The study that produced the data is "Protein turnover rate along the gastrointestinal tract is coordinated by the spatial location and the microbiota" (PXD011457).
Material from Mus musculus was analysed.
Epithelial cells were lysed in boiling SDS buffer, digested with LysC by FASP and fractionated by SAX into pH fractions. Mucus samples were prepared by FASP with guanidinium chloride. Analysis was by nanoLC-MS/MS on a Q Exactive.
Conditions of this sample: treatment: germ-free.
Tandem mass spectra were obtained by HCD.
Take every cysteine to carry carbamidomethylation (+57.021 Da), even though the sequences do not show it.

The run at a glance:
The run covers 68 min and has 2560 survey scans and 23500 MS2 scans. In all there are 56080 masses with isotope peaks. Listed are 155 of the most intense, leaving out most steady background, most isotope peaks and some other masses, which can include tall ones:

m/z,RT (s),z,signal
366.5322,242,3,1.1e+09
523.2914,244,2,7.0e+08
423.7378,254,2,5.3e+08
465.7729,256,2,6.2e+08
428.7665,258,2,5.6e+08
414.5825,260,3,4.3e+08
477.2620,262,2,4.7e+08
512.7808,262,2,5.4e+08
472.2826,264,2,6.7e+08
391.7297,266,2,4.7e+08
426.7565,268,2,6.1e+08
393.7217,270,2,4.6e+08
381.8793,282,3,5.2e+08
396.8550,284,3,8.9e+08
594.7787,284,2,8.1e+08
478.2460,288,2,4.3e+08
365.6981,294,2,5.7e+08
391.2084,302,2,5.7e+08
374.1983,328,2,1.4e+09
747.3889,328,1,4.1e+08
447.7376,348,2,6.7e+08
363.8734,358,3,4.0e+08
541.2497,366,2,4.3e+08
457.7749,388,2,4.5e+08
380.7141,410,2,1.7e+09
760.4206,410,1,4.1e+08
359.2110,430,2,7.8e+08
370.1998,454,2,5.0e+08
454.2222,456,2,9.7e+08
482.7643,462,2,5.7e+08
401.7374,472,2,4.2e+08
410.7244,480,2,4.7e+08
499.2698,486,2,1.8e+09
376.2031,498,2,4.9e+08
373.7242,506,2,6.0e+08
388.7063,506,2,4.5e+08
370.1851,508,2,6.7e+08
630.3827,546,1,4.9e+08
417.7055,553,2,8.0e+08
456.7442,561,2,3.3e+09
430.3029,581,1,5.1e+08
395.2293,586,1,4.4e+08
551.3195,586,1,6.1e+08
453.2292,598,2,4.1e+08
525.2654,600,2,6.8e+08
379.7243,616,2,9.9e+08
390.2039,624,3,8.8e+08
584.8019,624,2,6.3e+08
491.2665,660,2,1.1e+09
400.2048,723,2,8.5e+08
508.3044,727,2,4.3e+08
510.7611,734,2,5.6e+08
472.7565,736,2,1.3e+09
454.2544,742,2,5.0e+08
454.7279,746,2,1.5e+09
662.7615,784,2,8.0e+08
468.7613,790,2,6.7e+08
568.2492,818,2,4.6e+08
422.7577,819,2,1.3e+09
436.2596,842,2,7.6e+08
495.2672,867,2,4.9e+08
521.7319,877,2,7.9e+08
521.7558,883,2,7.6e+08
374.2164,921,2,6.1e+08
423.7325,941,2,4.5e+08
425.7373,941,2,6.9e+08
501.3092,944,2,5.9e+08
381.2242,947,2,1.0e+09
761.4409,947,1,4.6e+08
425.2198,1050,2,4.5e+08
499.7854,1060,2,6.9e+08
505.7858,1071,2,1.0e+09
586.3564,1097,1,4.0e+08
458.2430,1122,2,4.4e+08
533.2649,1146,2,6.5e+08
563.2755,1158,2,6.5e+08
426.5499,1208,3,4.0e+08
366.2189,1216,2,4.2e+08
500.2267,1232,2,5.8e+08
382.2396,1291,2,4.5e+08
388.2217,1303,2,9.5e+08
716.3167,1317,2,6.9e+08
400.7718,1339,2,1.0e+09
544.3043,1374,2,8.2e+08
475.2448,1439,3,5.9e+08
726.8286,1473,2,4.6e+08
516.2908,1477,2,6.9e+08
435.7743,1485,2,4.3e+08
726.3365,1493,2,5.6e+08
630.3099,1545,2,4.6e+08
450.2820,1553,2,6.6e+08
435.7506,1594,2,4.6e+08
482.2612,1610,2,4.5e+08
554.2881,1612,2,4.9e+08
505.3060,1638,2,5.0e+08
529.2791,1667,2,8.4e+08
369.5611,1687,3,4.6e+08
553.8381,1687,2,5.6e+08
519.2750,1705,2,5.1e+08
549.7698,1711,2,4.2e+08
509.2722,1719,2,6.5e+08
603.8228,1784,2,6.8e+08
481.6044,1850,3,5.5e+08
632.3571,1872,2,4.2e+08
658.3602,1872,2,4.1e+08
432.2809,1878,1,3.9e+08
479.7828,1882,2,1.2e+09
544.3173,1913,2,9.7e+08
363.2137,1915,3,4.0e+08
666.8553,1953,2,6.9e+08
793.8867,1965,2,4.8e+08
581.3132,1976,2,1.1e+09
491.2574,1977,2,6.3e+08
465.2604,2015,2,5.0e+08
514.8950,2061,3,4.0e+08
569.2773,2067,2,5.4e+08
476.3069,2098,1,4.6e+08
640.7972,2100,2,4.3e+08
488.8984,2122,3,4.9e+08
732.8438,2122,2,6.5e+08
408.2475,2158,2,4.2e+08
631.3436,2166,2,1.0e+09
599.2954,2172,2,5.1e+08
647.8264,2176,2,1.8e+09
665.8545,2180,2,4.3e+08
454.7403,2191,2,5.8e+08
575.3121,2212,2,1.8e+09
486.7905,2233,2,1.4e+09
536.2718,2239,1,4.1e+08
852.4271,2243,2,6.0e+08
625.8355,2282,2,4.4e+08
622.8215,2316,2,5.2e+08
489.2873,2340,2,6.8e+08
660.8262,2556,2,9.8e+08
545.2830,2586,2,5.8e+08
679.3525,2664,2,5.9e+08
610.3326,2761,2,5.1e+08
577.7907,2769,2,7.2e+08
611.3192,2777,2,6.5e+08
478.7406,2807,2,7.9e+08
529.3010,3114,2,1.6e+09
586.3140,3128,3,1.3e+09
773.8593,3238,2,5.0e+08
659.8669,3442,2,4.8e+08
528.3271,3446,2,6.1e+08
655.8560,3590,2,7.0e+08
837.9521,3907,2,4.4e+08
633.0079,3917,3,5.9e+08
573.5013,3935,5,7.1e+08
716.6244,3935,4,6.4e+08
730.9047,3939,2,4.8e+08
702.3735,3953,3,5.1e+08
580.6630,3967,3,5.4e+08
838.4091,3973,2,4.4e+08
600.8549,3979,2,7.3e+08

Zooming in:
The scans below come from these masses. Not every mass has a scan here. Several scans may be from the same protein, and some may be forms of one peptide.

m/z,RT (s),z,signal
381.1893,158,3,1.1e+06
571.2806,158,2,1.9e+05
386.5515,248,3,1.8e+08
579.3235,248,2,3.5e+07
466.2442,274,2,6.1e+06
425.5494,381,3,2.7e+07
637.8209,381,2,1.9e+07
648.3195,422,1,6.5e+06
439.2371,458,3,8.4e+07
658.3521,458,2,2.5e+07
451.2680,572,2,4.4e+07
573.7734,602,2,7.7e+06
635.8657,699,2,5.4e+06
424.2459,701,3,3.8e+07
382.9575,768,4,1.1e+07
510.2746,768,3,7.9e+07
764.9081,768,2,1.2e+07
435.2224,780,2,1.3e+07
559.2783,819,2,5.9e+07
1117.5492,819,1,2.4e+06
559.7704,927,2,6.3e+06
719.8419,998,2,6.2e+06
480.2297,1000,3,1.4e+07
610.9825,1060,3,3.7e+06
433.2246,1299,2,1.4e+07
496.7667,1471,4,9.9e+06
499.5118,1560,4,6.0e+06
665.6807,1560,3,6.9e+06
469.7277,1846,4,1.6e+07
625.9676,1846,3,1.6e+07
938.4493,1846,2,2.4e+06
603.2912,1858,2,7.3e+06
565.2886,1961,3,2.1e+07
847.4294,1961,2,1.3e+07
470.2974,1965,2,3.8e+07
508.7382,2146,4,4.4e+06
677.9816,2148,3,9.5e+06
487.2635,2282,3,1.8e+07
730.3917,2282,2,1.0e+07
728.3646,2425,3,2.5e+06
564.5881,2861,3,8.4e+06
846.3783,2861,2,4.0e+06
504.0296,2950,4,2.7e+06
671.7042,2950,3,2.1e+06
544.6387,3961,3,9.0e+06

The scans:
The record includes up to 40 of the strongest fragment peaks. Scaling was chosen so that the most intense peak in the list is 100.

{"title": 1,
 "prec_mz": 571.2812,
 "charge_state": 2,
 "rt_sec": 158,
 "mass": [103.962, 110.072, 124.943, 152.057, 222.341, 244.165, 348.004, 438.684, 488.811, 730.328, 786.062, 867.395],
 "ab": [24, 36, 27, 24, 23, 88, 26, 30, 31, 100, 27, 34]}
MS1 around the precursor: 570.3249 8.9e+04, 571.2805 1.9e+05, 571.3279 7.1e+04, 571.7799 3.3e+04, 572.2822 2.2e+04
Proposed sequence: NERMAQHQK [very likely, 90%]
Source protein: STE20-like serine/threonine-protein kinase (Slk, O54988)
Assignments: 110.072 imm(H), 730.328 b6, 867.395 b7

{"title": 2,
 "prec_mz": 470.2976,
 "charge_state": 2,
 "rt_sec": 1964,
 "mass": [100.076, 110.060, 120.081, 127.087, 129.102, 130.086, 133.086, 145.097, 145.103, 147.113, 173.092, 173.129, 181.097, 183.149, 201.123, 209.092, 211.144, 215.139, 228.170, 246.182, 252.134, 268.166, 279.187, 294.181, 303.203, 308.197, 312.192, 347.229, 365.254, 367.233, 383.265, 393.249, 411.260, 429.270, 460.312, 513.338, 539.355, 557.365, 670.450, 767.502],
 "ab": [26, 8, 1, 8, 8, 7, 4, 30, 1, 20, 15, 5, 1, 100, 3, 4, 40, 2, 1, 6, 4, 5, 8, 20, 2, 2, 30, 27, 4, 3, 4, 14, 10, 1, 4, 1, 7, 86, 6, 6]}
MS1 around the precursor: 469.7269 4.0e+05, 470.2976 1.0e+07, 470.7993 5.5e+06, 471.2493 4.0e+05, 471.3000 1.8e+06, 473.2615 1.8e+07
Proposed sequence: ATPIPITVK [near certain, 99%]
Source protein: Desmoglein-2 (Dsg2, O55111)
Assignments: 129.102 y1-H2O, 130.086 y1-NH3, 145.097 a2, 147.113 y1, 173.092 b2, 173.129 internal-TV-CO, 183.149 internal-PI-CO, 201.123 internal-TV, 211.144 internal-PI, 215.139 internal-IT, 228.170 y2-H2O, 246.182 y2, 252.134 b3-H2O, 279.187 y5²⁺, 294.181 internal-TPI-H2O, 308.197 internal-PIP, 312.192 internal-TPI, 347.229 y3, 411.260 internal-PITV, 460.312 y4, 539.355 y5-H2O, 557.365 y5, 670.450 y6, 767.502 y7

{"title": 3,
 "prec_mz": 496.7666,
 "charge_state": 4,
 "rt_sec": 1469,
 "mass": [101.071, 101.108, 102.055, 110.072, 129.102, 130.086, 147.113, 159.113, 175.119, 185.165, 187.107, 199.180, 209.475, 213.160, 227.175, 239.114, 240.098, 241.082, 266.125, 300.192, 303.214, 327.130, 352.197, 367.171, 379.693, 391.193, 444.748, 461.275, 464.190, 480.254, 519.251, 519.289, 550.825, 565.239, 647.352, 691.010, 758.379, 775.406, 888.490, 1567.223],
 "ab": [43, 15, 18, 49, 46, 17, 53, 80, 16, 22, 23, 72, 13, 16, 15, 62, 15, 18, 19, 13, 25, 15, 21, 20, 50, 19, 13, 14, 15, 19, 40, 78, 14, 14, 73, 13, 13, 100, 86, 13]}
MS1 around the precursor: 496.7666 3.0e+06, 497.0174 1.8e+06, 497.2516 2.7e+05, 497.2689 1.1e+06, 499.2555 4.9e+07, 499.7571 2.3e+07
Proposed sequence: ITHQESTSVLLQQSERK [near certain, 99%]
Source protein: Desmoglein-2 (Dsg2, O55111)
Assignments: 101.071 imm(Q), 101.108 imm(K), 102.055 imm(E), 110.072 imm(H), 129.102 y1-H2O, 130.086 y1-NH3, 147.113 y1, 159.113 internal-SV-CO, 185.165 internal-VL-CO, 187.107 internal-SV, 199.180 internal-LL-CO, 213.160 internal-VL, 227.175 internal-LL, 239.114 internal-TH, 266.125 internal-HQ, 300.192 internal-SVL, 303.214 y2, 352.197 b3, 367.171 internal-THQ, 379.693 y6-NH3²⁺, 444.748 y7²⁺, 480.254 b4, 519.289 y4, 550.825 y9²⁺, 647.352 y5, 758.379 y6-NH3, 775.406 y6, 888.490 y7

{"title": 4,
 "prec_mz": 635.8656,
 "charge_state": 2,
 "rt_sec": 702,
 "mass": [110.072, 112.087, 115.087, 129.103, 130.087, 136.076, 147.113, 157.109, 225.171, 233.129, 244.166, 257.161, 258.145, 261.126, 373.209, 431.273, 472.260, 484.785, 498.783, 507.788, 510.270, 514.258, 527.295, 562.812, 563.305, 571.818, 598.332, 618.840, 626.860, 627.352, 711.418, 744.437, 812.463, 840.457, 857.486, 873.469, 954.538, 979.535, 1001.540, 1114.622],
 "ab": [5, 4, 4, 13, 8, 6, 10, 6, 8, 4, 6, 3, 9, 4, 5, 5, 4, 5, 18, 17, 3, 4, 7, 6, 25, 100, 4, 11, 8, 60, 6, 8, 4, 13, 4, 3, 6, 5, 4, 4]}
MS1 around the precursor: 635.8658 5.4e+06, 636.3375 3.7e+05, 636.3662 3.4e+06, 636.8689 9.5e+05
Proposed sequence: RLQEALERQK [near certain, 99%]
Source protein: Caldesmon 1 (Cald1, E9QA15)
Assignments: 112.087 imm(R-NH3), 129.103 y1-H2O, 130.087 y1-NH3, 147.113 y1, 257.161 y2-H2O, 258.145 y2-NH3, 431.273 y3, 498.783 b8²⁺, 510.270 b4-NH3, 527.295 b4, 562.812 b9²⁺, 598.332 b5, 626.860 precursor-H2O²⁺, 627.352 precursor-NH3²⁺, 711.418 b6, 744.437 y6, 812.463 a7, 840.457 b7, 979.535 b8-NH3, 1001.540 y8, 1114.622 y9

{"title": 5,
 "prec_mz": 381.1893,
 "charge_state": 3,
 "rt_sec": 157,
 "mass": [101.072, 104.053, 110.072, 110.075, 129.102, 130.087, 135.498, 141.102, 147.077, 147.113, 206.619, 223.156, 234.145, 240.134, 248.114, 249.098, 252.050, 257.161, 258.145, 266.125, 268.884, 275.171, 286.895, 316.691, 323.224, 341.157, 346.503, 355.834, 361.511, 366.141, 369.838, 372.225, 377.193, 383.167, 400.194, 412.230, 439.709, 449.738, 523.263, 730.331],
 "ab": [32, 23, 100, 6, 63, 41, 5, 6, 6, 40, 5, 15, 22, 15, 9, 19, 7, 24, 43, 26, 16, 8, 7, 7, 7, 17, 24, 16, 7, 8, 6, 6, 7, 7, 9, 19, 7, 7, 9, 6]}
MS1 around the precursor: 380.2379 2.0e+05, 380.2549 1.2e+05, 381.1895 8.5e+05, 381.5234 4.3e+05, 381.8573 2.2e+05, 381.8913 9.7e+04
Proposed sequence: NERMAQHQK [near certain, 99%]
Source protein: STE20-like serine/threonine-protein kinase (Slk, O54988)
Assignments: 101.072 imm(Q), 104.053 imm(M), 110.072 imm(H), 129.102 y1-H2O, 130.087 y1-NH3, 147.113 y1, 206.619 y3²⁺, 257.161 y2-H2O, 258.145 y2-NH3, 266.125 internal-QH, 275.171 y2, 383.167 b3-NH3, 400.194 b3, 412.230 y3, 449.738 y7²⁺, 523.263 y4-NH3, 730.331 b6

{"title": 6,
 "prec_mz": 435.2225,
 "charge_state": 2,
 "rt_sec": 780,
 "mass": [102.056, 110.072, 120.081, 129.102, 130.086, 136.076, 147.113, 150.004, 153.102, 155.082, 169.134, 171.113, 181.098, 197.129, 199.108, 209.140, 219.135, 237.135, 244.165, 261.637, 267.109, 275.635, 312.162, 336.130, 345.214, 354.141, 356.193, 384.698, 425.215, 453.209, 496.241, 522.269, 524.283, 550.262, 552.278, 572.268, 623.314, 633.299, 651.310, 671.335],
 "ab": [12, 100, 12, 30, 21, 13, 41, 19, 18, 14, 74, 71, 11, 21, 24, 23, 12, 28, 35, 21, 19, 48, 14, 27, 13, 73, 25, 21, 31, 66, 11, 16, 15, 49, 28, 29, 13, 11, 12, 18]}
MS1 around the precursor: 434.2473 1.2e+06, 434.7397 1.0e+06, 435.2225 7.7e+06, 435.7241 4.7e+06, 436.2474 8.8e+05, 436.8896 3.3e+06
Proposed sequence: unidentified

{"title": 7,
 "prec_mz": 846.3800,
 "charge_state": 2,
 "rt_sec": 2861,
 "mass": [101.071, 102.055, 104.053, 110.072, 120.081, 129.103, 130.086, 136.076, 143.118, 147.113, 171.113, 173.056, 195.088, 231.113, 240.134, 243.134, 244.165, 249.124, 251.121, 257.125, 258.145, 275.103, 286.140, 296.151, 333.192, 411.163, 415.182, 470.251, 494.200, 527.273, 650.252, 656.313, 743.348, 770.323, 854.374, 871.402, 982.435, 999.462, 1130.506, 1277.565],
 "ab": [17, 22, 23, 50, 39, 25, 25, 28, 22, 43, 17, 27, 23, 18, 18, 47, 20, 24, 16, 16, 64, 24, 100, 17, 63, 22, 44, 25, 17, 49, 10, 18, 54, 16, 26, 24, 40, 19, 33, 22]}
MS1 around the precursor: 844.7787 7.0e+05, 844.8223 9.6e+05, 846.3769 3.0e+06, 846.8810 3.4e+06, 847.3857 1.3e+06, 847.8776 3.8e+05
Proposed sequence: DGLEFMQQSEGHWK [near certain, 99%]
Source protein: Tetratricopeptide repeat protein 38 (Ttc38, A3KMP2)
Assignments: 101.071 imm(Q), 102.055 imm(E), 104.053 imm(M), 110.072 imm(H), 120.081 imm(F), 129.103 y1-H2O, 130.086 y1-NH3, 143.118 internal-GL-CO, 147.113 y1, 171.113 internal-GL, 173.056 b2, 195.088 internal-GH, 243.134 internal-LE, 257.125 internal-QQ, 258.145 a3, 286.140 b3, 333.192 y2, 411.163 internal-SEGH, 415.182 b4, 470.251 y3, 527.273 y4, 656.313 y5, 743.348 y6, 854.374 y7-NH3, 871.402 y7, 982.435 y8-NH3, 999.462 y8, 1130.506 y9, 1277.565 y10

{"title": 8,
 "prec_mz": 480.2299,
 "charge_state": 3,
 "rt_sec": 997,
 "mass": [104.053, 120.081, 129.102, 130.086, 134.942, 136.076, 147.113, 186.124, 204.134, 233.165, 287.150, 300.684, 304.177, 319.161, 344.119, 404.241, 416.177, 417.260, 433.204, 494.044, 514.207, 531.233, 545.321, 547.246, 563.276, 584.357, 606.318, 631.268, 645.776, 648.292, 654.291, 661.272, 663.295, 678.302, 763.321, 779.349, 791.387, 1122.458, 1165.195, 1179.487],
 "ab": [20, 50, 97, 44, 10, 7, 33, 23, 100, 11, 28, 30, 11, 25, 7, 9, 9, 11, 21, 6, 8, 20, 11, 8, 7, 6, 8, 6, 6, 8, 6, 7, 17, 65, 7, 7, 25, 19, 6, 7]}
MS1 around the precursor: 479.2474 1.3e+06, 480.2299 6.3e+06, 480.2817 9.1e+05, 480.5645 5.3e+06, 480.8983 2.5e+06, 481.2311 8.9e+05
Proposed sequence: IFRQMDTNNDGK [near certain, 99%]
Source protein: Hippocalcin-like protein 1 (Hpcal1, P62748) (or a close relative)
Assignments: 104.053 imm(M), 120.081 imm(F), 129.102 y1-H2O, 130.086 y1-NH3, 147.113 y1, 186.124 y2-H2O, 204.134 y2, 233.165 a2, 304.177 internal-FR, 319.161 y3, 344.119 internal-NND, 416.177 y4-NH3, 417.260 b3, 433.204 y4, 531.233 internal-RQMD, 545.321 b4, 547.246 y5, 563.276 internal-FRQM, 631.268 y6-NH3, 648.292 y6, 654.291 y11-H2O²⁺, 663.295 y11²⁺, 763.321 y7, 791.387 b6

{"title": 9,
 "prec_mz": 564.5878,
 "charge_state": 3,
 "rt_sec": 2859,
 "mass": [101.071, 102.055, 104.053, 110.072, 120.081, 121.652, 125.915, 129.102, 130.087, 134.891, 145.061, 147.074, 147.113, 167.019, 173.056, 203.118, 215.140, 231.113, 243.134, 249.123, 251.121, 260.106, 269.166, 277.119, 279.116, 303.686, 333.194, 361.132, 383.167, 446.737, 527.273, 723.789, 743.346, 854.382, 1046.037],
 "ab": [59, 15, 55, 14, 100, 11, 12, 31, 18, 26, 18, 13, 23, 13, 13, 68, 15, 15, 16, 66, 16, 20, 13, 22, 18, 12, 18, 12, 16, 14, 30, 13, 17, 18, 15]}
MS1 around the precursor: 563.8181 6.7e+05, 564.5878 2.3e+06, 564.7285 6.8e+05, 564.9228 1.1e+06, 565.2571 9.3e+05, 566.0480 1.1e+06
Same neutral mass as scan 7, at another charge and at about the same time. The peaks in common include that scan's b2, y1, y2, y4 and y6.
Proposed sequence: DGLEFMQQSEGHWK [very likely, 90%]
Source protein: Tetratricopeptide repeat protein 38 (Ttc38, A3KMP2)
Assignments: 101.071 imm(Q), 102.055 imm(E), 104.053 imm(M), 110.072 imm(H), 120.081 imm(F), 129.102 y1-H2O, 130.087 y1-NH3, 145.061 a2, 147.113 y1, 173.056 b2, 333.194 y2, 527.273 y4, 743.346 y6, 854.382 y7-NH3

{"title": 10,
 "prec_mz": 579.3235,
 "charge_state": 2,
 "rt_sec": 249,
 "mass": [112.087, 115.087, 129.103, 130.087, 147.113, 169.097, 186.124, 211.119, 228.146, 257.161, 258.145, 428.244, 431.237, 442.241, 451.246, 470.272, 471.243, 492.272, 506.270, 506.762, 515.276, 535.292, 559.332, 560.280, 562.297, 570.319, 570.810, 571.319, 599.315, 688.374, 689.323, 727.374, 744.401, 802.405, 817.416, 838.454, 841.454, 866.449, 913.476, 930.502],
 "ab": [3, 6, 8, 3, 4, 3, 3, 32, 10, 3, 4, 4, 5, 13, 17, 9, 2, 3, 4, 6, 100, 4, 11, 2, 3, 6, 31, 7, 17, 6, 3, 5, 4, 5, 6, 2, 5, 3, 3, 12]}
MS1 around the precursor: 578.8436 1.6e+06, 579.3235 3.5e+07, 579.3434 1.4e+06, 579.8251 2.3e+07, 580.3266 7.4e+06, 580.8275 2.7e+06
Proposed sequence: ARIEEQRQK [near certain, 99%]
Source protein: Caldesmon 1 (Cald1, E9QA15)
Assignments: 112.087 imm(R-NH3), 129.103 y1-H2O, 130.087 y1-NH3, 147.113 y1, 211.119 b2-NH3, 228.146 b2, 257.161 y2-H2O, 258.145 y2-NH3, 442.241 b7²⁺, 470.272 b4, 506.270 b8²⁺, 535.292 y8-NH3²⁺, 559.332 y4, 570.319 precursor-H2O²⁺, 570.810 precursor-NH3²⁺, 571.319 a5, 599.315 b5, 688.374 y5, 727.374 b6, 817.416 y6, 866.449 b7-NH3, 913.476 y7-NH3, 930.502 y7

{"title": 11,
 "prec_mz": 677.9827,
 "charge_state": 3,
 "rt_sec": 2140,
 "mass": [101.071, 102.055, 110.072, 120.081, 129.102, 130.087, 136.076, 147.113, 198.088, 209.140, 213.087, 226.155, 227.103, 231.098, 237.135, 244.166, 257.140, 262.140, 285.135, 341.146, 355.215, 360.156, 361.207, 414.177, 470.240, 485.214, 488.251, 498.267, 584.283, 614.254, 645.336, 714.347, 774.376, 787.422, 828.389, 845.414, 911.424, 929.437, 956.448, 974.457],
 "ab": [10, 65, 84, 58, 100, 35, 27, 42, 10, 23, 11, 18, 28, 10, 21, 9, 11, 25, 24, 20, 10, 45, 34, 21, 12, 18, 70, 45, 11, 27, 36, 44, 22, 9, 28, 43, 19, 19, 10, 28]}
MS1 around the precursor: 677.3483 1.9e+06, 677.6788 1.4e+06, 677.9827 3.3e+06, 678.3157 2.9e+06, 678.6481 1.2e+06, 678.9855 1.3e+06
Proposed sequence: KPFDPENTEEAEFHVDK [near certain, 99%]
Source protein: Alpha-1-antitrypsin 1-2 (Serpina1b, P22599)
Assignments: 102.055 imm(E), 110.072 imm(H), 120.081 imm(F), 129.102 y1-H2O, 130.087 y1-NH3, 147.113 y1, 209.140 internal-HV-CO, 213.087 internal-DP, 226.155 b2, 227.103 internal-PE, 231.098 internal-TE, 237.135 internal-HV, 257.140 internal-FH-CO, 262.140 y2, 285.135 internal-FH, 341.146 internal-PEN, 355.215 b3-H2O, 360.156 internal-PFD, 361.207 y3, 414.177 internal-EFH, 470.240 b4-H2O, 485.214 internal-AEFH, 488.251 b4, 498.267 y4, 645.336 y5, 714.347 b6, 774.376 y6, 828.389 b7, 845.414 y7, 911.424 b8-H2O, 929.437 b8, 956.448 y8-H2O, 974.457 y8

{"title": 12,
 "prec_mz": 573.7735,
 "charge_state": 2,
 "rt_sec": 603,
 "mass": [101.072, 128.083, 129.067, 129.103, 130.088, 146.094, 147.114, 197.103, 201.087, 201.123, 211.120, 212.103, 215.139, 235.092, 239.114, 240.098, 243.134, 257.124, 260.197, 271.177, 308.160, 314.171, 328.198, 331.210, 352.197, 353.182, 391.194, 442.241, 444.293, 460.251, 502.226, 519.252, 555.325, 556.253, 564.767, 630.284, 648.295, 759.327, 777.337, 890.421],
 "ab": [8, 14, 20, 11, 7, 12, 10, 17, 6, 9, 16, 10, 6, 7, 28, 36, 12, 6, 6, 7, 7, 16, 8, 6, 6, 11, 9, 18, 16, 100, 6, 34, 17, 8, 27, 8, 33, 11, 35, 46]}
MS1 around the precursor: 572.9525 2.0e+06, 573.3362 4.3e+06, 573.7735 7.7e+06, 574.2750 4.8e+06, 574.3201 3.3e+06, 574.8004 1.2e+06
Proposed sequence: QQLEEQRSE [near certain, 99%]
Source protein: Caldesmon 1 (Cald1, E9QA15)
Assignments: 101.072 a1, 215.139 internal-LE-CO, 235.092 y2, 239.114 b2-H2O, 240.098 b2-NH3, 243.134 internal-LE, 257.124 b2, 352.197 b3-H2O, 353.182 b3-NH3, 391.194 y3, 502.226 y4-NH3, 519.252 y4, 564.767 precursor-H2O²⁺, 630.284 y5-H2O, 648.295 y5, 759.327 y6-H2O, 777.337 y6, 890.421 y7

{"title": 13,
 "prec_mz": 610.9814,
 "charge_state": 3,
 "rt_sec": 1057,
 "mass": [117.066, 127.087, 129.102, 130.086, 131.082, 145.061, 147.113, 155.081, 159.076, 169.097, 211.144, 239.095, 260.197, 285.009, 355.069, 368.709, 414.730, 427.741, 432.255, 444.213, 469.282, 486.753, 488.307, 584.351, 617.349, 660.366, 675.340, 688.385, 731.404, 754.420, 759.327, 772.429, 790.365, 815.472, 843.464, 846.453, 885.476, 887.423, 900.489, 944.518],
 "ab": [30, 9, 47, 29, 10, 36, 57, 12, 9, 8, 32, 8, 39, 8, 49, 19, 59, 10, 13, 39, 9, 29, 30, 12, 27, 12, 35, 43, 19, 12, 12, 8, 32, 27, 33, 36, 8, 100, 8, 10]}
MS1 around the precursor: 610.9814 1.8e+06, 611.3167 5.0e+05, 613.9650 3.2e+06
Proposed sequence: SLRINSTATPDQDREK [near certain, 99%]
Source protein: STE20-like serine/threonine-protein kinase (Slk, O54988)
Assignments: 129.102 y1-H2O, 130.086 y1-NH3, 147.113 y1, 432.255 y3, 444.213 y7²⁺, 584.351 b5, 675.340 y5, 754.420 b7-H2O, 772.429 b7, 790.365 y6, 815.472 a8, 843.464 b8, 887.423 y7, 944.518 b9

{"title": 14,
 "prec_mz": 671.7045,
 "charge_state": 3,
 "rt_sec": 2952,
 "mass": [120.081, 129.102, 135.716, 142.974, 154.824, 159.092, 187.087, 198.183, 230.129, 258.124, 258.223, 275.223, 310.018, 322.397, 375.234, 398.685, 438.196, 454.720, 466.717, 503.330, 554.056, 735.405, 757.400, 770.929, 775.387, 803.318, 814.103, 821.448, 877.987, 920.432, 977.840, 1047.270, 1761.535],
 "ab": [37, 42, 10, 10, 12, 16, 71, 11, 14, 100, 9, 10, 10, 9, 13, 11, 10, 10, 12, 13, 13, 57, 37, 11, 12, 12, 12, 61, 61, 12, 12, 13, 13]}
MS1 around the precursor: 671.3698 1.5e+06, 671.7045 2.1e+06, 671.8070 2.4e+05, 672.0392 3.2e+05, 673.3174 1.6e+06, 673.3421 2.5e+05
Proposed sequence: AWITAPVALREGEDLSRK with an M+1 precursor [very likely, 90%]
Source protein: Desmoglein-2 (Dsg2, O55111)
Assignments: 129.102 y1-H2O, 159.092 imm(W), 230.129 a2, 258.124 b2, 503.330 y4, 735.405 y13²⁺, 770.929 y14²⁺, 821.448 y15²⁺, 877.987 y16²⁺

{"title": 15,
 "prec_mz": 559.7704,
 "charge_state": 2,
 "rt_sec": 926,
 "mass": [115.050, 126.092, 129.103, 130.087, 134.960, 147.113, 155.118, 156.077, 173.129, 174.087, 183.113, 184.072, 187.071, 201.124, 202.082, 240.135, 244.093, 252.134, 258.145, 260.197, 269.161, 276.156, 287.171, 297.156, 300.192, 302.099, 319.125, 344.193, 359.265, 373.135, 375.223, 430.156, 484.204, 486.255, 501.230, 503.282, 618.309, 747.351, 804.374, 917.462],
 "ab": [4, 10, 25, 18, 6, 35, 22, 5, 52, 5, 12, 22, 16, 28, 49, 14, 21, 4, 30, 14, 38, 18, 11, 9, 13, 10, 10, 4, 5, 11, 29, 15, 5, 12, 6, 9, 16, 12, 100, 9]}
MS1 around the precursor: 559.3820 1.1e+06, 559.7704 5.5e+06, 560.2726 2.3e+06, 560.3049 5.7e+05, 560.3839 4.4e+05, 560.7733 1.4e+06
Proposed sequence: GGSLGEN[Deamidated]QVEK [near certain, 98%]
Source protein: Caldesmon 1 (Cald1, E9QA15)
Assignments: 115.050 b2, 129.103 y1-H2O, 130.087 y1-NH3, 147.113 y1, 173.129 internal-SL-CO, 174.087 a3, 183.113 internal-SL-H2O, 184.072 b3-H2O, 187.071 internal-GE, 201.124 internal-SL, 202.082 b3, 244.093 internal-N[Deamidated]Q, 258.145 y2-H2O, 276.156 y2, 297.156 b4-H2O, 302.099 internal-GEN[Deamidated], 373.135 internal-EN[Deamidated]Q, 375.223 y3, 430.156 internal-GEN[Deamidated]Q, 486.255 y4-NH3, 501.230 b6, 503.282 y4, 618.309 y5, 747.351 y6, 804.374 y7, 917.462 y8

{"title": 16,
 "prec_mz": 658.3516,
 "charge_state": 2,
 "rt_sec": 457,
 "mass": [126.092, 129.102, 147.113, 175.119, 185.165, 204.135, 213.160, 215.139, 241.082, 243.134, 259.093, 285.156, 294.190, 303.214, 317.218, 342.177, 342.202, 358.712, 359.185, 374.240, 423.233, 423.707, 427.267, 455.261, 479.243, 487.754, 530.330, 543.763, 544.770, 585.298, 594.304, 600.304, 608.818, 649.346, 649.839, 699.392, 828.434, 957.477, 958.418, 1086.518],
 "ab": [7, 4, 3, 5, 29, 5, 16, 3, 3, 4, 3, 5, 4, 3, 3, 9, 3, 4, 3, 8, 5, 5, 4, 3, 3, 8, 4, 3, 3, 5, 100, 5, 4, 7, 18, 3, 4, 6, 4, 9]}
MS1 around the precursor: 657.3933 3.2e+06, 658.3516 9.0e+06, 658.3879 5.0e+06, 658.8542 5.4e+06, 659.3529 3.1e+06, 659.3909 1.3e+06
Proposed sequence: VLEEEEQRRK [near certain, 99%]
Source protein: Caldesmon 1 (Cald1, E9QA15)
Assignments: 129.102 y1-H2O, 147.113 y1, 185.165 a2, 213.160 b2, 215.139 internal-LE-CO, 241.082 internal-EE-H2O, 243.134 internal-LE, 259.093 internal-EE, 303.214 y2, 342.202 b3, 358.712 y5²⁺, 423.233 y6²⁺, 479.243 y7-NH3²⁺, 487.754 y7²⁺, 543.763 y8-NH3²⁺, 585.298 b9²⁺, 600.304 y9-NH3²⁺, 608.818 y9²⁺, 649.346 precursor-H2O²⁺, 649.839 precursor-NH3²⁺, 699.392 y5-NH3, 828.434 y6-NH3, 957.477 y7-NH3, 1086.518 y8-NH3

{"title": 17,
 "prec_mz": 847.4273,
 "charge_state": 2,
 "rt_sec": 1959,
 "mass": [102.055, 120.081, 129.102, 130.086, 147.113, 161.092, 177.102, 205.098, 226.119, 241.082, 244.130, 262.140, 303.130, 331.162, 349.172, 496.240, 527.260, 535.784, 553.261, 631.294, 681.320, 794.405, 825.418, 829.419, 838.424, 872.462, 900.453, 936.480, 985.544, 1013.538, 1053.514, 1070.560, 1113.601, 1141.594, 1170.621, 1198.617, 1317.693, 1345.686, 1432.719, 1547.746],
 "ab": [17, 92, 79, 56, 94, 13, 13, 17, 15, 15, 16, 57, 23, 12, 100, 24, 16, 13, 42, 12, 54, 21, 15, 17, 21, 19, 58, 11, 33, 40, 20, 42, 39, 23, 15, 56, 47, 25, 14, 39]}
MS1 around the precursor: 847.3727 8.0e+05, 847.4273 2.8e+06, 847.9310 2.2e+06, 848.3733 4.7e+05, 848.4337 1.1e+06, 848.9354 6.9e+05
Proposed sequence: TSNVAREAALGAGFSDK [near certain, 99%]
Source protein: Trifunctional enzyme subunit beta, mitochondrial (Hadhb, Q99JY0)
Assignments: 102.055 imm(E), 120.081 imm(F), 129.102 y1-H2O, 130.086 y1-NH3, 147.113 y1, 161.092 a2, 177.102 internal-GF-CO, 205.098 internal-GF, 244.130 y2-H2O, 262.140 y2, 303.130 b3, 331.162 y3-H2O, 349.172 y3, 496.240 y4, 535.784 b11²⁺, 553.261 y5, 681.320 y7, 794.405 y8, 829.419 b8, 838.424 precursor-H2O²⁺, 872.462 a9, 900.453 b9, 936.480 y10, 985.544 a10, 1013.538 b10, 1070.560 b11, 1113.601 a12, 1141.594 b12, 1170.621 a13, 1198.617 b13, 1317.693 a14, 1345.686 b14, 1432.719 b15, 1547.746 b16

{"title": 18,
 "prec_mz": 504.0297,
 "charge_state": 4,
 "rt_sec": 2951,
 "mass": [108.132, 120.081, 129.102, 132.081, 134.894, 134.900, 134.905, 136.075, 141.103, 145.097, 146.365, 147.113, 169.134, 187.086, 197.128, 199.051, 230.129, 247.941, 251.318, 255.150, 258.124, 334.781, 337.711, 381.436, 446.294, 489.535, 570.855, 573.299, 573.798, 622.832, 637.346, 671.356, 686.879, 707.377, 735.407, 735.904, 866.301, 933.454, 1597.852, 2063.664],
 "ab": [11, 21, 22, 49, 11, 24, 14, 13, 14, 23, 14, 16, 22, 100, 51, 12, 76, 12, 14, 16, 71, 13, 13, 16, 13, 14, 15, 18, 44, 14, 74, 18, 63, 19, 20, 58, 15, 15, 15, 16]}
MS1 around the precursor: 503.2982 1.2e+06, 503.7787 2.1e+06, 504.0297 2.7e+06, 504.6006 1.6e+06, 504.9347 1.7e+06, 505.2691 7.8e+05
Proposed sequence: AWITAPVALREGEDLSRK with an M+1 precursor [very likely, 90%]
Source protein: Desmoglein-2 (Dsg2, O55111)
Assignments: 129.102 y1-H2O, 147.113 y1, 230.129 a2, 258.124 b2, 637.346 y11²⁺, 686.879 y12²⁺, 735.407 y13²⁺, 735.904 y13²⁺ M+1, 933.454 y8

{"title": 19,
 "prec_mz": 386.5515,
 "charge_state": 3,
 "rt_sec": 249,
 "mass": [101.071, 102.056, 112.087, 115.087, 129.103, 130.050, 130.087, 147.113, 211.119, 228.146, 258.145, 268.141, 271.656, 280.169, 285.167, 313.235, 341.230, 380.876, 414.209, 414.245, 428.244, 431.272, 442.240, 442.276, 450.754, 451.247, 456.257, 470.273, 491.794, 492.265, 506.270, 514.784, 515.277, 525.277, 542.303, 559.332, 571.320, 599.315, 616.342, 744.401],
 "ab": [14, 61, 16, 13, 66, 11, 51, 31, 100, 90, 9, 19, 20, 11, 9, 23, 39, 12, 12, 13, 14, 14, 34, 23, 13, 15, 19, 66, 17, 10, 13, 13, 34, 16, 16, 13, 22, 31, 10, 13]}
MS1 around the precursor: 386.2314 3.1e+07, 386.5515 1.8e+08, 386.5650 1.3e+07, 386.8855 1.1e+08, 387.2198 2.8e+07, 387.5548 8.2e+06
Same neutral mass as scan 10, at another charge and at about the same time. The peaks in common include scan 10's b2, b4, b5, b7²⁺, b8²⁺, y1 and y4.
Proposed sequence: ARIEEQRQK [near certain, 99%]
Source protein: Caldesmon 1 (Cald1, E9QA15)
Assignments: 101.071 imm(Q), 102.056 imm(E), 112.087 imm(R-NH3), 129.103 y1-H2O, 130.087 y1-NH3, 147.113 y1, 211.119 b2-NH3, 228.146 b2, 258.145 y2-NH3, 271.656 y4-NH3²⁺, 280.169 y4²⁺, 285.167 internal-QR, 313.235 a3, 341.230 b3, 380.876 precursor-NH3³⁺, 414.209 internal-EQR, 414.245 y3-NH3, 431.272 y3, 442.240 b7²⁺, 442.276 a4, 470.273 b4, 506.270 b8²⁺, 542.303 y4-NH3, 559.332 y4, 571.320 a5, 599.315 b5

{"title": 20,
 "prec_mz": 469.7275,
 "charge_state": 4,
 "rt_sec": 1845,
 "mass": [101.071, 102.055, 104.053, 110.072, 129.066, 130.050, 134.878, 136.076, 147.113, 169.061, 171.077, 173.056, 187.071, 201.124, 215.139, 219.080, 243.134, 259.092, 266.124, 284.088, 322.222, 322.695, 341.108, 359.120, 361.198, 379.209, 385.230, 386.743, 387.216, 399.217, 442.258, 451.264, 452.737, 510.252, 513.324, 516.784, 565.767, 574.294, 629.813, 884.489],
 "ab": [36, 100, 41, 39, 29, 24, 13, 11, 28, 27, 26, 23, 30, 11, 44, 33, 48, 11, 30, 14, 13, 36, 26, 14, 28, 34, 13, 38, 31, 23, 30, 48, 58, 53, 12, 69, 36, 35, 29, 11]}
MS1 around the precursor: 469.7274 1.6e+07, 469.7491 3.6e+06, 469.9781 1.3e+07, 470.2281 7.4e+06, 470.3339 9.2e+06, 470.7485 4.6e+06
Proposed sequence: IEGDGEQDMEEIARRK [very likely, 90%]
Source protein: Caldesmon 1 (Cald1, E9QA15)
Assignments: 101.071 imm(Q), 102.055 imm(E), 104.053 imm(M), 147.113 y1, 215.139 a2, 243.134 b2, 322.222 y5²⁺, 359.120 internal-EGDG, 386.743 y6²⁺, 442.258 y7-H2O²⁺, 451.264 y7²⁺, 513.324 y4-NH3, 516.784 y8²⁺, 574.294 y9²⁺, 629.813 y10-NH3²⁺, 884.489 y7-NH3

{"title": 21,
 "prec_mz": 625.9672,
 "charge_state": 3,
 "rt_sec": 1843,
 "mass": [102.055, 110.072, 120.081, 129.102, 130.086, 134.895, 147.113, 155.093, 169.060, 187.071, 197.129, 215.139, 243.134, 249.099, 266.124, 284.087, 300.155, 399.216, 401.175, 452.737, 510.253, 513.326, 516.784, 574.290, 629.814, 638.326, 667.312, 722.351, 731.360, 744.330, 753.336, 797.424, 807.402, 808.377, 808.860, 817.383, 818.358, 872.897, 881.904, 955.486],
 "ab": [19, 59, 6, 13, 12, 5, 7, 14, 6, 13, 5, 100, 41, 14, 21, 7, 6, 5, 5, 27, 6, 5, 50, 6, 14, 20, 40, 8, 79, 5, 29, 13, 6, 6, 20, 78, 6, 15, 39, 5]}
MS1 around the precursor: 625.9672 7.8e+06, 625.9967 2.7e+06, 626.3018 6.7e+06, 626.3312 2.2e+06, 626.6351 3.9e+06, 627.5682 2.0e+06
Same neutral mass as scan 20, at another charge and at about the same time. The peaks in common include scan 20's b2, y1 and y8²⁺.
Proposed sequence: IEGDGEQDMEEIARRK [near certain, 99%]
Source protein: Caldesmon 1 (Cald1, E9QA15)
Assignments: 102.055 imm(E), 129.102 y1-H2O, 130.086 y1-NH3, 147.113 y1, 169.060 internal-EG-H2O, 187.071 internal-EG, 215.139 a2, 243.134 b2, 300.155 b3, 513.326 y4-NH3, 516.784 y8²⁺, 629.814 y10-NH3²⁺, 638.326 y10²⁺, 722.351 y12-H2O²⁺, 731.360 y12²⁺, 808.377 y14-H2O²⁺, 817.383 y14²⁺, 872.897 y15-H2O²⁺, 881.904 y15²⁺

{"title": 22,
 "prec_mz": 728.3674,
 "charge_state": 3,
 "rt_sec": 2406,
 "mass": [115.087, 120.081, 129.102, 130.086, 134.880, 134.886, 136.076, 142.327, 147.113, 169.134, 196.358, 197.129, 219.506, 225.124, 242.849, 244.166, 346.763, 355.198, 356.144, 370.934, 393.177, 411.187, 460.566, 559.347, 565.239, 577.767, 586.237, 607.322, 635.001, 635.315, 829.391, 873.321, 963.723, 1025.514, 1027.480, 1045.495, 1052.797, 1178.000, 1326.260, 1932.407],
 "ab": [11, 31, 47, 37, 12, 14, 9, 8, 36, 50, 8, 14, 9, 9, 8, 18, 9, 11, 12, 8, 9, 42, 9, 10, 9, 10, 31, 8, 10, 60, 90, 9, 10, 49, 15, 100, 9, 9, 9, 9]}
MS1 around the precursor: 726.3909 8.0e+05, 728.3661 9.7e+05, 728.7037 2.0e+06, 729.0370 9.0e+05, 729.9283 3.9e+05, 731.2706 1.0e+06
Proposed sequence: YRSEVPPTDIPVPEETEPK [very likely, 90%]
Source protein: Glucosidase 2 subunit beta (Prkcsh, O08795)
Assignments: 129.102 y1-H2O, 130.086 y1-NH3, 136.076 imm(Y), 147.113 y1, 169.134 internal-VP-CO, 197.129 internal-VP, 244.166 y2, 355.198 y3-H2O, 356.144 internal-PEE, 411.187 internal-PPTD, 586.237 internal-PEETE, 607.322 a5, 635.315 b5, 829.391 y7, 1025.514 y9, 1027.480 b9-H2O, 1045.495 b9

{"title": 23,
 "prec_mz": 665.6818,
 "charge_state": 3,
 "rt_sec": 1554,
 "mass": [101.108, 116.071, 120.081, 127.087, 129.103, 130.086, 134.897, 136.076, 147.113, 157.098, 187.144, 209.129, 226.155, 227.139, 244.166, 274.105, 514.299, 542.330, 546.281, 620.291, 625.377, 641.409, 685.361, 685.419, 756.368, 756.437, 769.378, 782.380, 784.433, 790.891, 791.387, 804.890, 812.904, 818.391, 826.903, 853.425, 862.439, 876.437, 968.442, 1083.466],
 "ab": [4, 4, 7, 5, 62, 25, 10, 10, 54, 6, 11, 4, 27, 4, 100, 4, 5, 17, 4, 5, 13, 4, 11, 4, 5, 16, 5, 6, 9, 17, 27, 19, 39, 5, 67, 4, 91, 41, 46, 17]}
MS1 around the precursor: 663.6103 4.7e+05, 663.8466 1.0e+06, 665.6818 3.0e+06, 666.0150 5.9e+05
Proposed sequence: GVNEREAPDDRLQTAVPK [near certain, 99%]
Source protein: Caldesmon 1 (Cald1, E9QA15)
Assignments: 101.108 imm(K), 129.103 a2, 130.086 y1-NH3, 147.113 y1, 157.098 b2, 226.155 y2-H2O, 227.139 y2-NH3, 244.166 y2, 514.299 y9²⁺, 620.291 b11²⁺, 756.368 b7, 782.380 b14-H2O²⁺, 791.387 b14²⁺, 818.391 b15-NH3²⁺, 826.903 b15²⁺, 853.425 b8, 876.437 b16²⁺, 968.442 b9, 1083.466 b10

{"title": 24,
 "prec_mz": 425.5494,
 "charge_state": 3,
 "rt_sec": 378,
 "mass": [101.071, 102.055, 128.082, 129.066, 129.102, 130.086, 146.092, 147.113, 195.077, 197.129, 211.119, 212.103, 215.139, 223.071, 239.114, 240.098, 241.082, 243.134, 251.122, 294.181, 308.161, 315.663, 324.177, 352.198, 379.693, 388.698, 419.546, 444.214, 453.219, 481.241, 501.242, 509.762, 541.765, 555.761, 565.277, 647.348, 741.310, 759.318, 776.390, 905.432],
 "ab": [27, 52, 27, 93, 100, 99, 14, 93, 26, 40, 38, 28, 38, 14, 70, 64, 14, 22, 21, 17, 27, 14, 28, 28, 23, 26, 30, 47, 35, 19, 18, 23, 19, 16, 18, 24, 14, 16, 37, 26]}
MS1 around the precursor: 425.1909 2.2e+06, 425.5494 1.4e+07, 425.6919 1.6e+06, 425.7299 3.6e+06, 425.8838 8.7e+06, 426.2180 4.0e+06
Relative to scan 12, this peptide measures about 128.09 Da heavier. Shifted by that mass: scan 12's y4 to 647.348 (y5 here), y5 to 776.390 (y6 here), y6 to 905.432 (y7 here).
Proposed sequence: QQLEEQRSEK [near certain, 99%]
Source protein: Caldesmon 1 (Cald1, E9QA15)
Assignments: 101.071 a1, 102.055 imm(E), 129.102 y1-H2O, 130.086 y1-NH3, 147.113 y1, 215.139 internal-LE-CO, 239.114 b2-H2O, 240.098 b2-NH3, 243.134 internal-LE, 315.663 y5-NH3²⁺, 324.177 y5²⁺, 352.198 b3-H2O, 379.693 y6-H2O²⁺, 388.698 y6²⁺, 419.546 precursor-H2O³⁺, 444.214 y7-H2O²⁺, 453.219 y7²⁺, 481.241 b4-H2O, 501.242 internal-EQRS, 509.762 y8²⁺, 555.761 b9-H2O²⁺, 565.277 y9-NH3²⁺, 647.348 y5, 776.390 y6, 905.432 y7

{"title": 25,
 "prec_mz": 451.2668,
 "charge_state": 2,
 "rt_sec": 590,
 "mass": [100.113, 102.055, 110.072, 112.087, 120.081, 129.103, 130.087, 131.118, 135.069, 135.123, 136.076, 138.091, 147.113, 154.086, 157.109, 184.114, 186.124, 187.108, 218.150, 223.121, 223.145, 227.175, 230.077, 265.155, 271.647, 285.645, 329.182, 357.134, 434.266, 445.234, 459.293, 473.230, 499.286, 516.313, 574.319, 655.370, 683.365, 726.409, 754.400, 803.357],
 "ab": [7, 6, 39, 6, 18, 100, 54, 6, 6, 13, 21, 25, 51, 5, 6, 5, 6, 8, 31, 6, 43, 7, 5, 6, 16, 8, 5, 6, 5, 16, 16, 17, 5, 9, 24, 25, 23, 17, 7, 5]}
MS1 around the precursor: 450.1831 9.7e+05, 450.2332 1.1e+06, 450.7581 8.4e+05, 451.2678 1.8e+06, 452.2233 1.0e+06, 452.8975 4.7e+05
Proposed sequence: unidentified

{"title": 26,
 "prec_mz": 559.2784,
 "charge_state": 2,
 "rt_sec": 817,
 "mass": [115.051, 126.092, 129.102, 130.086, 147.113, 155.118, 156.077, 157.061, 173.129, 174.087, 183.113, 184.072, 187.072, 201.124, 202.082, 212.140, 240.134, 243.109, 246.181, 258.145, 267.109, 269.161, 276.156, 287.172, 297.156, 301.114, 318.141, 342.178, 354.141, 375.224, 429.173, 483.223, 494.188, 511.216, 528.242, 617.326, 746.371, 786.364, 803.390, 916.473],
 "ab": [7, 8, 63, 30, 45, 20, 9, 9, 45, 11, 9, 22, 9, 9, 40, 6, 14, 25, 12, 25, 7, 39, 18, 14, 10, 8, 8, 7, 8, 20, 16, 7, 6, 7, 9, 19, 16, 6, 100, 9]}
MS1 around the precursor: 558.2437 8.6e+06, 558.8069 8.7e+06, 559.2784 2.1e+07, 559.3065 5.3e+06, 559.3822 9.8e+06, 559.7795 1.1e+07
Compared with scan 15, the neutral mass is about 0.98 Da lighter. Shared peaks include that scan's b2, b3, y1, y2 and y3. Moved by the same mass: that scan's y5 to 617.326, y6 to 746.371, y7 to 803.390, y8 to 916.473.
Proposed sequence: GGSLGENQVEK [near certain, 99%]
Source protein: Caldesmon 1 (Cald1, E9QA15)
Assignments: 115.051 b2, 129.102 y1-H2O, 130.086 y1-NH3, 147.113 y1, 173.129 internal-SL-CO, 174.087 a3, 183.113 internal-SL-H2O, 184.072 b3-H2O, 187.072 internal-GE, 201.124 internal-SL, 202.082 b3, 243.109 internal-NQ, 258.145 y2-H2O, 276.156 y2, 297.156 b4-H2O, 301.114 internal-GEN, 342.178 internal-NQV, 375.224 y3, 429.173 internal-GENQ, 483.223 b6-H2O, 617.326 y5, 746.371 y6, 786.364 y7-NH3, 803.390 y7, 916.473 y8

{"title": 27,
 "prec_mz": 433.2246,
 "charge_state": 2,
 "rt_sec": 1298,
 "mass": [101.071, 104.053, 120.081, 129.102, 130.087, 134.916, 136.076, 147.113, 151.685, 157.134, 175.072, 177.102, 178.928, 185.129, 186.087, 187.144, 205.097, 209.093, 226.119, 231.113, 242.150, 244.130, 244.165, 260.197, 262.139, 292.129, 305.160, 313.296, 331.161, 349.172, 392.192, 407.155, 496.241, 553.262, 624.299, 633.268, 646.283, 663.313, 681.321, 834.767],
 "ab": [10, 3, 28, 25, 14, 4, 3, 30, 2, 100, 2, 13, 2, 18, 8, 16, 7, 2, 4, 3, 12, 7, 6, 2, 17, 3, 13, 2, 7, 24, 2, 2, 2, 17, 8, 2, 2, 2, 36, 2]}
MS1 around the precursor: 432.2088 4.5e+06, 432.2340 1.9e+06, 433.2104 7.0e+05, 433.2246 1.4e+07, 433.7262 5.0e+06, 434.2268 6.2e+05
Relative to scan 17, this peptide measures about 828.41 Da lighter. Recurring here: scan 17's y1, y2, y3, y4, y5 and y7. Shifted by that mass: that scan's b10 to 185.129 (b2 here), b11 to 242.150 (b3 here).
Proposed sequence: ALGAGFSDK [near certain, 99%]
Source protein: Trifunctional enzyme subunit beta, mitochondrial (Hadhb, Q99JY0)
Assignments: 120.081 imm(F), 129.102 y1-H2O, 130.087 y1-NH3, 147.113 y1, 157.134 a2, 177.102 internal-GF-CO, 185.129 b2, 186.087 internal-GAG, 205.097 internal-GF, 242.150 b3, 244.130 y2-H2O, 262.139 y2, 292.129 internal-GFS, 331.161 y3-H2O, 349.172 y3, 407.155 internal-GFSD, 496.241 y4, 553.262 y5, 624.299 y6, 663.313 y7-H2O, 681.321 y7

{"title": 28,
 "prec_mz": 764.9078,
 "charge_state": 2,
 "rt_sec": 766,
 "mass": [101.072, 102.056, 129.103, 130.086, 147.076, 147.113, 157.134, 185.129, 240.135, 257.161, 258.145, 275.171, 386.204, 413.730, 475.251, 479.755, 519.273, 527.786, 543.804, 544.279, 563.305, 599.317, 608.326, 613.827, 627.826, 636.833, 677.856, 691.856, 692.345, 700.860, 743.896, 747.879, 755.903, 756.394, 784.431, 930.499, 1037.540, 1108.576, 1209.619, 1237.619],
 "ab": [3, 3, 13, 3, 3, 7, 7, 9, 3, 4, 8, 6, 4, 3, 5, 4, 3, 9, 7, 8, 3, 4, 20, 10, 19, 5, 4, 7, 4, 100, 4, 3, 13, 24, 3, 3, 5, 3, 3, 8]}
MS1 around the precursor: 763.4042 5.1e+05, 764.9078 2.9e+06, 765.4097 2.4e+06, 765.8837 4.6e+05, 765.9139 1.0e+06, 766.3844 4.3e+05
Proposed sequence: LAEERARVEAEQK [near certain, 99%]
Source protein: Caldesmon 1 (Cald1, E9QA15)
Assignments: 101.072 imm(Q), 102.056 imm(E), 129.103 y1-H2O, 130.086 y1-NH3, 147.113 y1, 157.134 a2, 185.129 b2, 257.161 y2-H2O, 258.145 y2-NH3, 275.171 y2, 386.204 y3-H2O, 413.730 b7²⁺, 475.251 y4, 519.273 b9-NH3²⁺, 527.786 b9²⁺, 543.804 y9²⁺, 563.305 b10²⁺, 599.317 b5, 608.326 y10²⁺, 627.826 b11²⁺, 691.856 b12²⁺, 755.903 precursor-H2O²⁺, 756.394 precursor-NH3²⁺, 930.499 y8, 1037.540 b9-NH3, 1108.576 b10-NH3, 1237.619 b11-NH3

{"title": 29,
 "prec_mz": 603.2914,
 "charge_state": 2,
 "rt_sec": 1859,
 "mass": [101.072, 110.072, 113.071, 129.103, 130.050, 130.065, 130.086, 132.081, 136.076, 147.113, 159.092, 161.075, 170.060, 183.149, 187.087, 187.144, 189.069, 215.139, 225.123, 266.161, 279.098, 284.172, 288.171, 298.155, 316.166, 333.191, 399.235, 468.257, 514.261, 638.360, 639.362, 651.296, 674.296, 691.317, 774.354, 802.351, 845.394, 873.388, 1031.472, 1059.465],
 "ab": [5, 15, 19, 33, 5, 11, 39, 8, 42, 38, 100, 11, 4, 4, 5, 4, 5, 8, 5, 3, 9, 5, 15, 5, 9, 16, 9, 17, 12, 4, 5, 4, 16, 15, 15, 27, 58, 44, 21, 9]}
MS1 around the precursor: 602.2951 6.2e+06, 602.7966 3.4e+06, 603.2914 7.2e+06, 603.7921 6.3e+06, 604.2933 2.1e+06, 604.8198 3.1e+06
Proposed sequence: [Acetyl]-SLRDCQAWK [near certain, 99%]
Source protein: Tetratricopeptide repeat protein 38 (Ttc38, A3KMP2)
Assignments: 101.072 imm(Q), 129.103 y1-H2O, 130.050 b1, 130.086 y1-NH3, 147.113 y1, 159.092 imm(W), 215.139 a2, 225.123 b2-H2O, 316.166 y2-NH3, 333.191 y2, 399.235 b3, 514.261 b4, 674.296 b5, 774.354 a6, 802.351 b6, 845.394 a7, 873.388 b7, 1031.472 a8, 1059.465 b8

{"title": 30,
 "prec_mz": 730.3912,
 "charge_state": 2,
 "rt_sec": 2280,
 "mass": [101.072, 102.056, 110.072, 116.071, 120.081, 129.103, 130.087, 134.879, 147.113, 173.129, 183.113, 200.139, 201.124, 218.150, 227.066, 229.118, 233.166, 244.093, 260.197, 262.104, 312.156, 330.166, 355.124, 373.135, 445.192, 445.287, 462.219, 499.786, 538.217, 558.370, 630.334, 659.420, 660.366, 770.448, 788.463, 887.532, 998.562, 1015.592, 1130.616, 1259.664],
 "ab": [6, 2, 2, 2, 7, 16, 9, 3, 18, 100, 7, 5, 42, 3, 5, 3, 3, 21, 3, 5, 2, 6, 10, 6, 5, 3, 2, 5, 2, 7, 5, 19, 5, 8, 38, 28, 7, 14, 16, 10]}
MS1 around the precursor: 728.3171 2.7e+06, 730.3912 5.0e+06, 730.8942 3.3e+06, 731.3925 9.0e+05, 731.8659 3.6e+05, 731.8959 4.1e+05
Proposed sequence: SLEDQVETLRAAK [near certain, 99%]
Source protein: Glucosidase 2 subunit beta (Prkcsh, O08795)
Assignments: 101.072 imm(Q), 102.056 imm(E), 129.103 y1-H2O, 130.087 y1-NH3, 147.113 y1, 173.129 a2, 183.113 b2-H2O, 200.139 y2-H2O, 201.124 b2, 218.150 y2, 229.118 internal-VE, 244.093 internal-DQ, 312.156 b3-H2O, 330.166 b3, 355.124 internal-EDQ-H2O, 373.135 internal-EDQ, 445.192 b4, 445.287 y4, 499.786 y9-NH3²⁺, 558.370 y5, 630.334 y11²⁺, 659.420 y6, 770.448 y7-H2O, 788.463 y7, 887.532 y8, 998.562 y9-NH3, 1015.592 y9, 1130.616 y10, 1259.664 y11

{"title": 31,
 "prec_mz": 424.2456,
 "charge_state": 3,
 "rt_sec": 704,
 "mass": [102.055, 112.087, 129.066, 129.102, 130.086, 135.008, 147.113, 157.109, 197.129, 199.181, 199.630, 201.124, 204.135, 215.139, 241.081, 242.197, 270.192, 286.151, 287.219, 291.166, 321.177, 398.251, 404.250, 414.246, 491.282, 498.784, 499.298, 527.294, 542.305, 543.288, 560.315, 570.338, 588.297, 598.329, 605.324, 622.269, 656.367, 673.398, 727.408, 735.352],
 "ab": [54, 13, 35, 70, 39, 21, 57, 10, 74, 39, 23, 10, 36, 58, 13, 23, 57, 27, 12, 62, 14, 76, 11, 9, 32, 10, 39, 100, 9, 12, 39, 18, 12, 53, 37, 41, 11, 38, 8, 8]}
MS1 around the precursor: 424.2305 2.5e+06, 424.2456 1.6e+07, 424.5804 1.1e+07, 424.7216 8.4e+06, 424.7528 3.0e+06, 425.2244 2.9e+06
Same neutral mass as scan 4, in a different charge state and at about the same time. Shared peaks include scan 4's b4, b5, b8²⁺ and y1.
Proposed sequence: RLQEALERQK [near certain, 99%]
Source protein: Caldesmon 1 (Cald1, E9QA15)
Assignments: 102.055 imm(E), 112.087 imm(R-NH3), 129.102 y1-H2O, 130.086 y1-NH3, 147.113 y1, 199.630 b3²⁺, 242.197 a2, 270.192 b2, 286.151 internal-ER, 398.251 b3, 414.246 y3-NH3, 498.784 b8²⁺, 499.298 a4, 527.294 b4, 542.305 y4-H2O, 543.288 y4-NH3, 560.315 y4, 570.338 a5, 598.329 b5, 656.367 y5-NH3, 673.398 y5, 727.408 y6-NH3

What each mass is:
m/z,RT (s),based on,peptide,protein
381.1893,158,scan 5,NERMAQHQK,Slk
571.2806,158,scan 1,NERMAQHQK,Slk
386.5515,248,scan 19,ARIEEQRQK,Cald1
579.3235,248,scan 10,ARIEEQRQK,Cald1
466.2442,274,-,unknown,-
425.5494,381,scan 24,QQLEEQRSEK,Cald1
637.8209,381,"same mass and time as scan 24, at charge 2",QQLEEQRSEK,Cald1
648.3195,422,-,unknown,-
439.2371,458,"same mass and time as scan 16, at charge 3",VLEEEEQRRK,Cald1
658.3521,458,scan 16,VLEEEEQRRK,Cald1
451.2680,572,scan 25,unknown,-
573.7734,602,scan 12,QQLEEQRSE,Cald1
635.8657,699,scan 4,RLQEALERQK,Cald1
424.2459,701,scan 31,RLQEALERQK,Cald1
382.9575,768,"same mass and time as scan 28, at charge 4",LAEERARVEAEQK,Cald1
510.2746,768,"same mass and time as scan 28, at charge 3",LAEERARVEAEQK,Cald1
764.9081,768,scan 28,LAEERARVEAEQK,Cald1
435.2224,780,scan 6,unknown,-
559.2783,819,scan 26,GGSLGENQVEK,Cald1
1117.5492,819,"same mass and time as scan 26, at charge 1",GGSLGENQVEK,Cald1
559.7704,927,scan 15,GGSLGEN[Deamidated]QVEK,Cald1
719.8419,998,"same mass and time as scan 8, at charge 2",IFRQMDTNNDGK,Hpcal1 (or a close relative)
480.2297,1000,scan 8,IFRQMDTNNDGK,Hpcal1 (or a close relative)
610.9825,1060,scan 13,SLRINSTATPDQDREK,Slk
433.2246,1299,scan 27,ALGAGFSDK,Hadhb
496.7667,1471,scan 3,ITHQESTSVLLQQSERK,Dsg2
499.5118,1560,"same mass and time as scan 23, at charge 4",GVNEREAPDDRLQTAVPK,Cald1
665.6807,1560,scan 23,GVNEREAPDDRLQTAVPK,Cald1
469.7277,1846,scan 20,IEGDGEQDMEEIARRK,Cald1
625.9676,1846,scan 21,IEGDGEQDMEEIARRK,Cald1
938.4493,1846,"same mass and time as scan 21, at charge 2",IEGDGEQDMEEIARRK,Cald1
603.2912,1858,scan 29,[Acetyl]-SLRDCQAWK,Ttc38
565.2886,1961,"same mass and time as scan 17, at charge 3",TSNVAREAALGAGFSDK,Hadhb
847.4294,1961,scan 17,TSNVAREAALGAGFSDK,Hadhb
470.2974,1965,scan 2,ATPIPITVK,Dsg2
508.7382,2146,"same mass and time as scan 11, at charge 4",KPFDPENTEEAEFHVDK,Serpina1b
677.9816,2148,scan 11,KPFDPENTEEAEFHVDK,Serpina1b
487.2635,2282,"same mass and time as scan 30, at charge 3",SLEDQVETLRAAK,Prkcsh
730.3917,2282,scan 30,SLEDQVETLRAAK,Prkcsh
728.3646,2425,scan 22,YRSEVPPTDIPVPEETEPK,Prkcsh
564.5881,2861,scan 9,DGLEFMQQSEGHWK,Ttc38
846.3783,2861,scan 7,DGLEFMQQSEGHWK,Ttc38
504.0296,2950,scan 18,AWITAPVALREGEDLSRK with an M+1 precursor,Dsg2
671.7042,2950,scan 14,AWITAPVALREGEDLSRK with an M+1 precursor,Dsg2
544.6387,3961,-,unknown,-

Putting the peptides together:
- Scans 1, 5 and 13: 2 peptides of STE20-like serine/threonine-protein kinase (Slk, O54988). These scans cover residues 1087-1102 and 1116-1124 of its 1233 residues.
- Scans 2, 3, 14 and 18: 3 peptides of Desmoglein-2 (Dsg2, O55111). These scans cover residues 55-72, 375-383 and 551-567 of its 1122 residues.
- Scans 4, 10, 12, 15, 16, 19, 20, 21, 23, 24, 26, 28 and 31: 9 peptides of Caldesmon 1 (Cald1, E9QA15). These scans cover residues 110-119, 198-208, 238-253, 288-300, 358-376, 394-411 and 554-563 of its 768 residues.
- Scans 7, 9 and 29: 2 peptides of Tetratricopeptide repeat protein 38 (Ttc38, A3KMP2). These scans cover residues 2-10 and 228-241 of its 465 residues.
- Scans 17 and 27: 2 peptides of Trifunctional enzyme subunit beta, mitochondrial (Hadhb, Q99JY0). These scans cover residues 113-129 of its 475 residues.
- Scans 22 and 30: 2 peptides of Glucosidase 2 subunit beta (Prkcsh, O08795). These scans cover residues 168-180 and 280-298 of its 521 residues.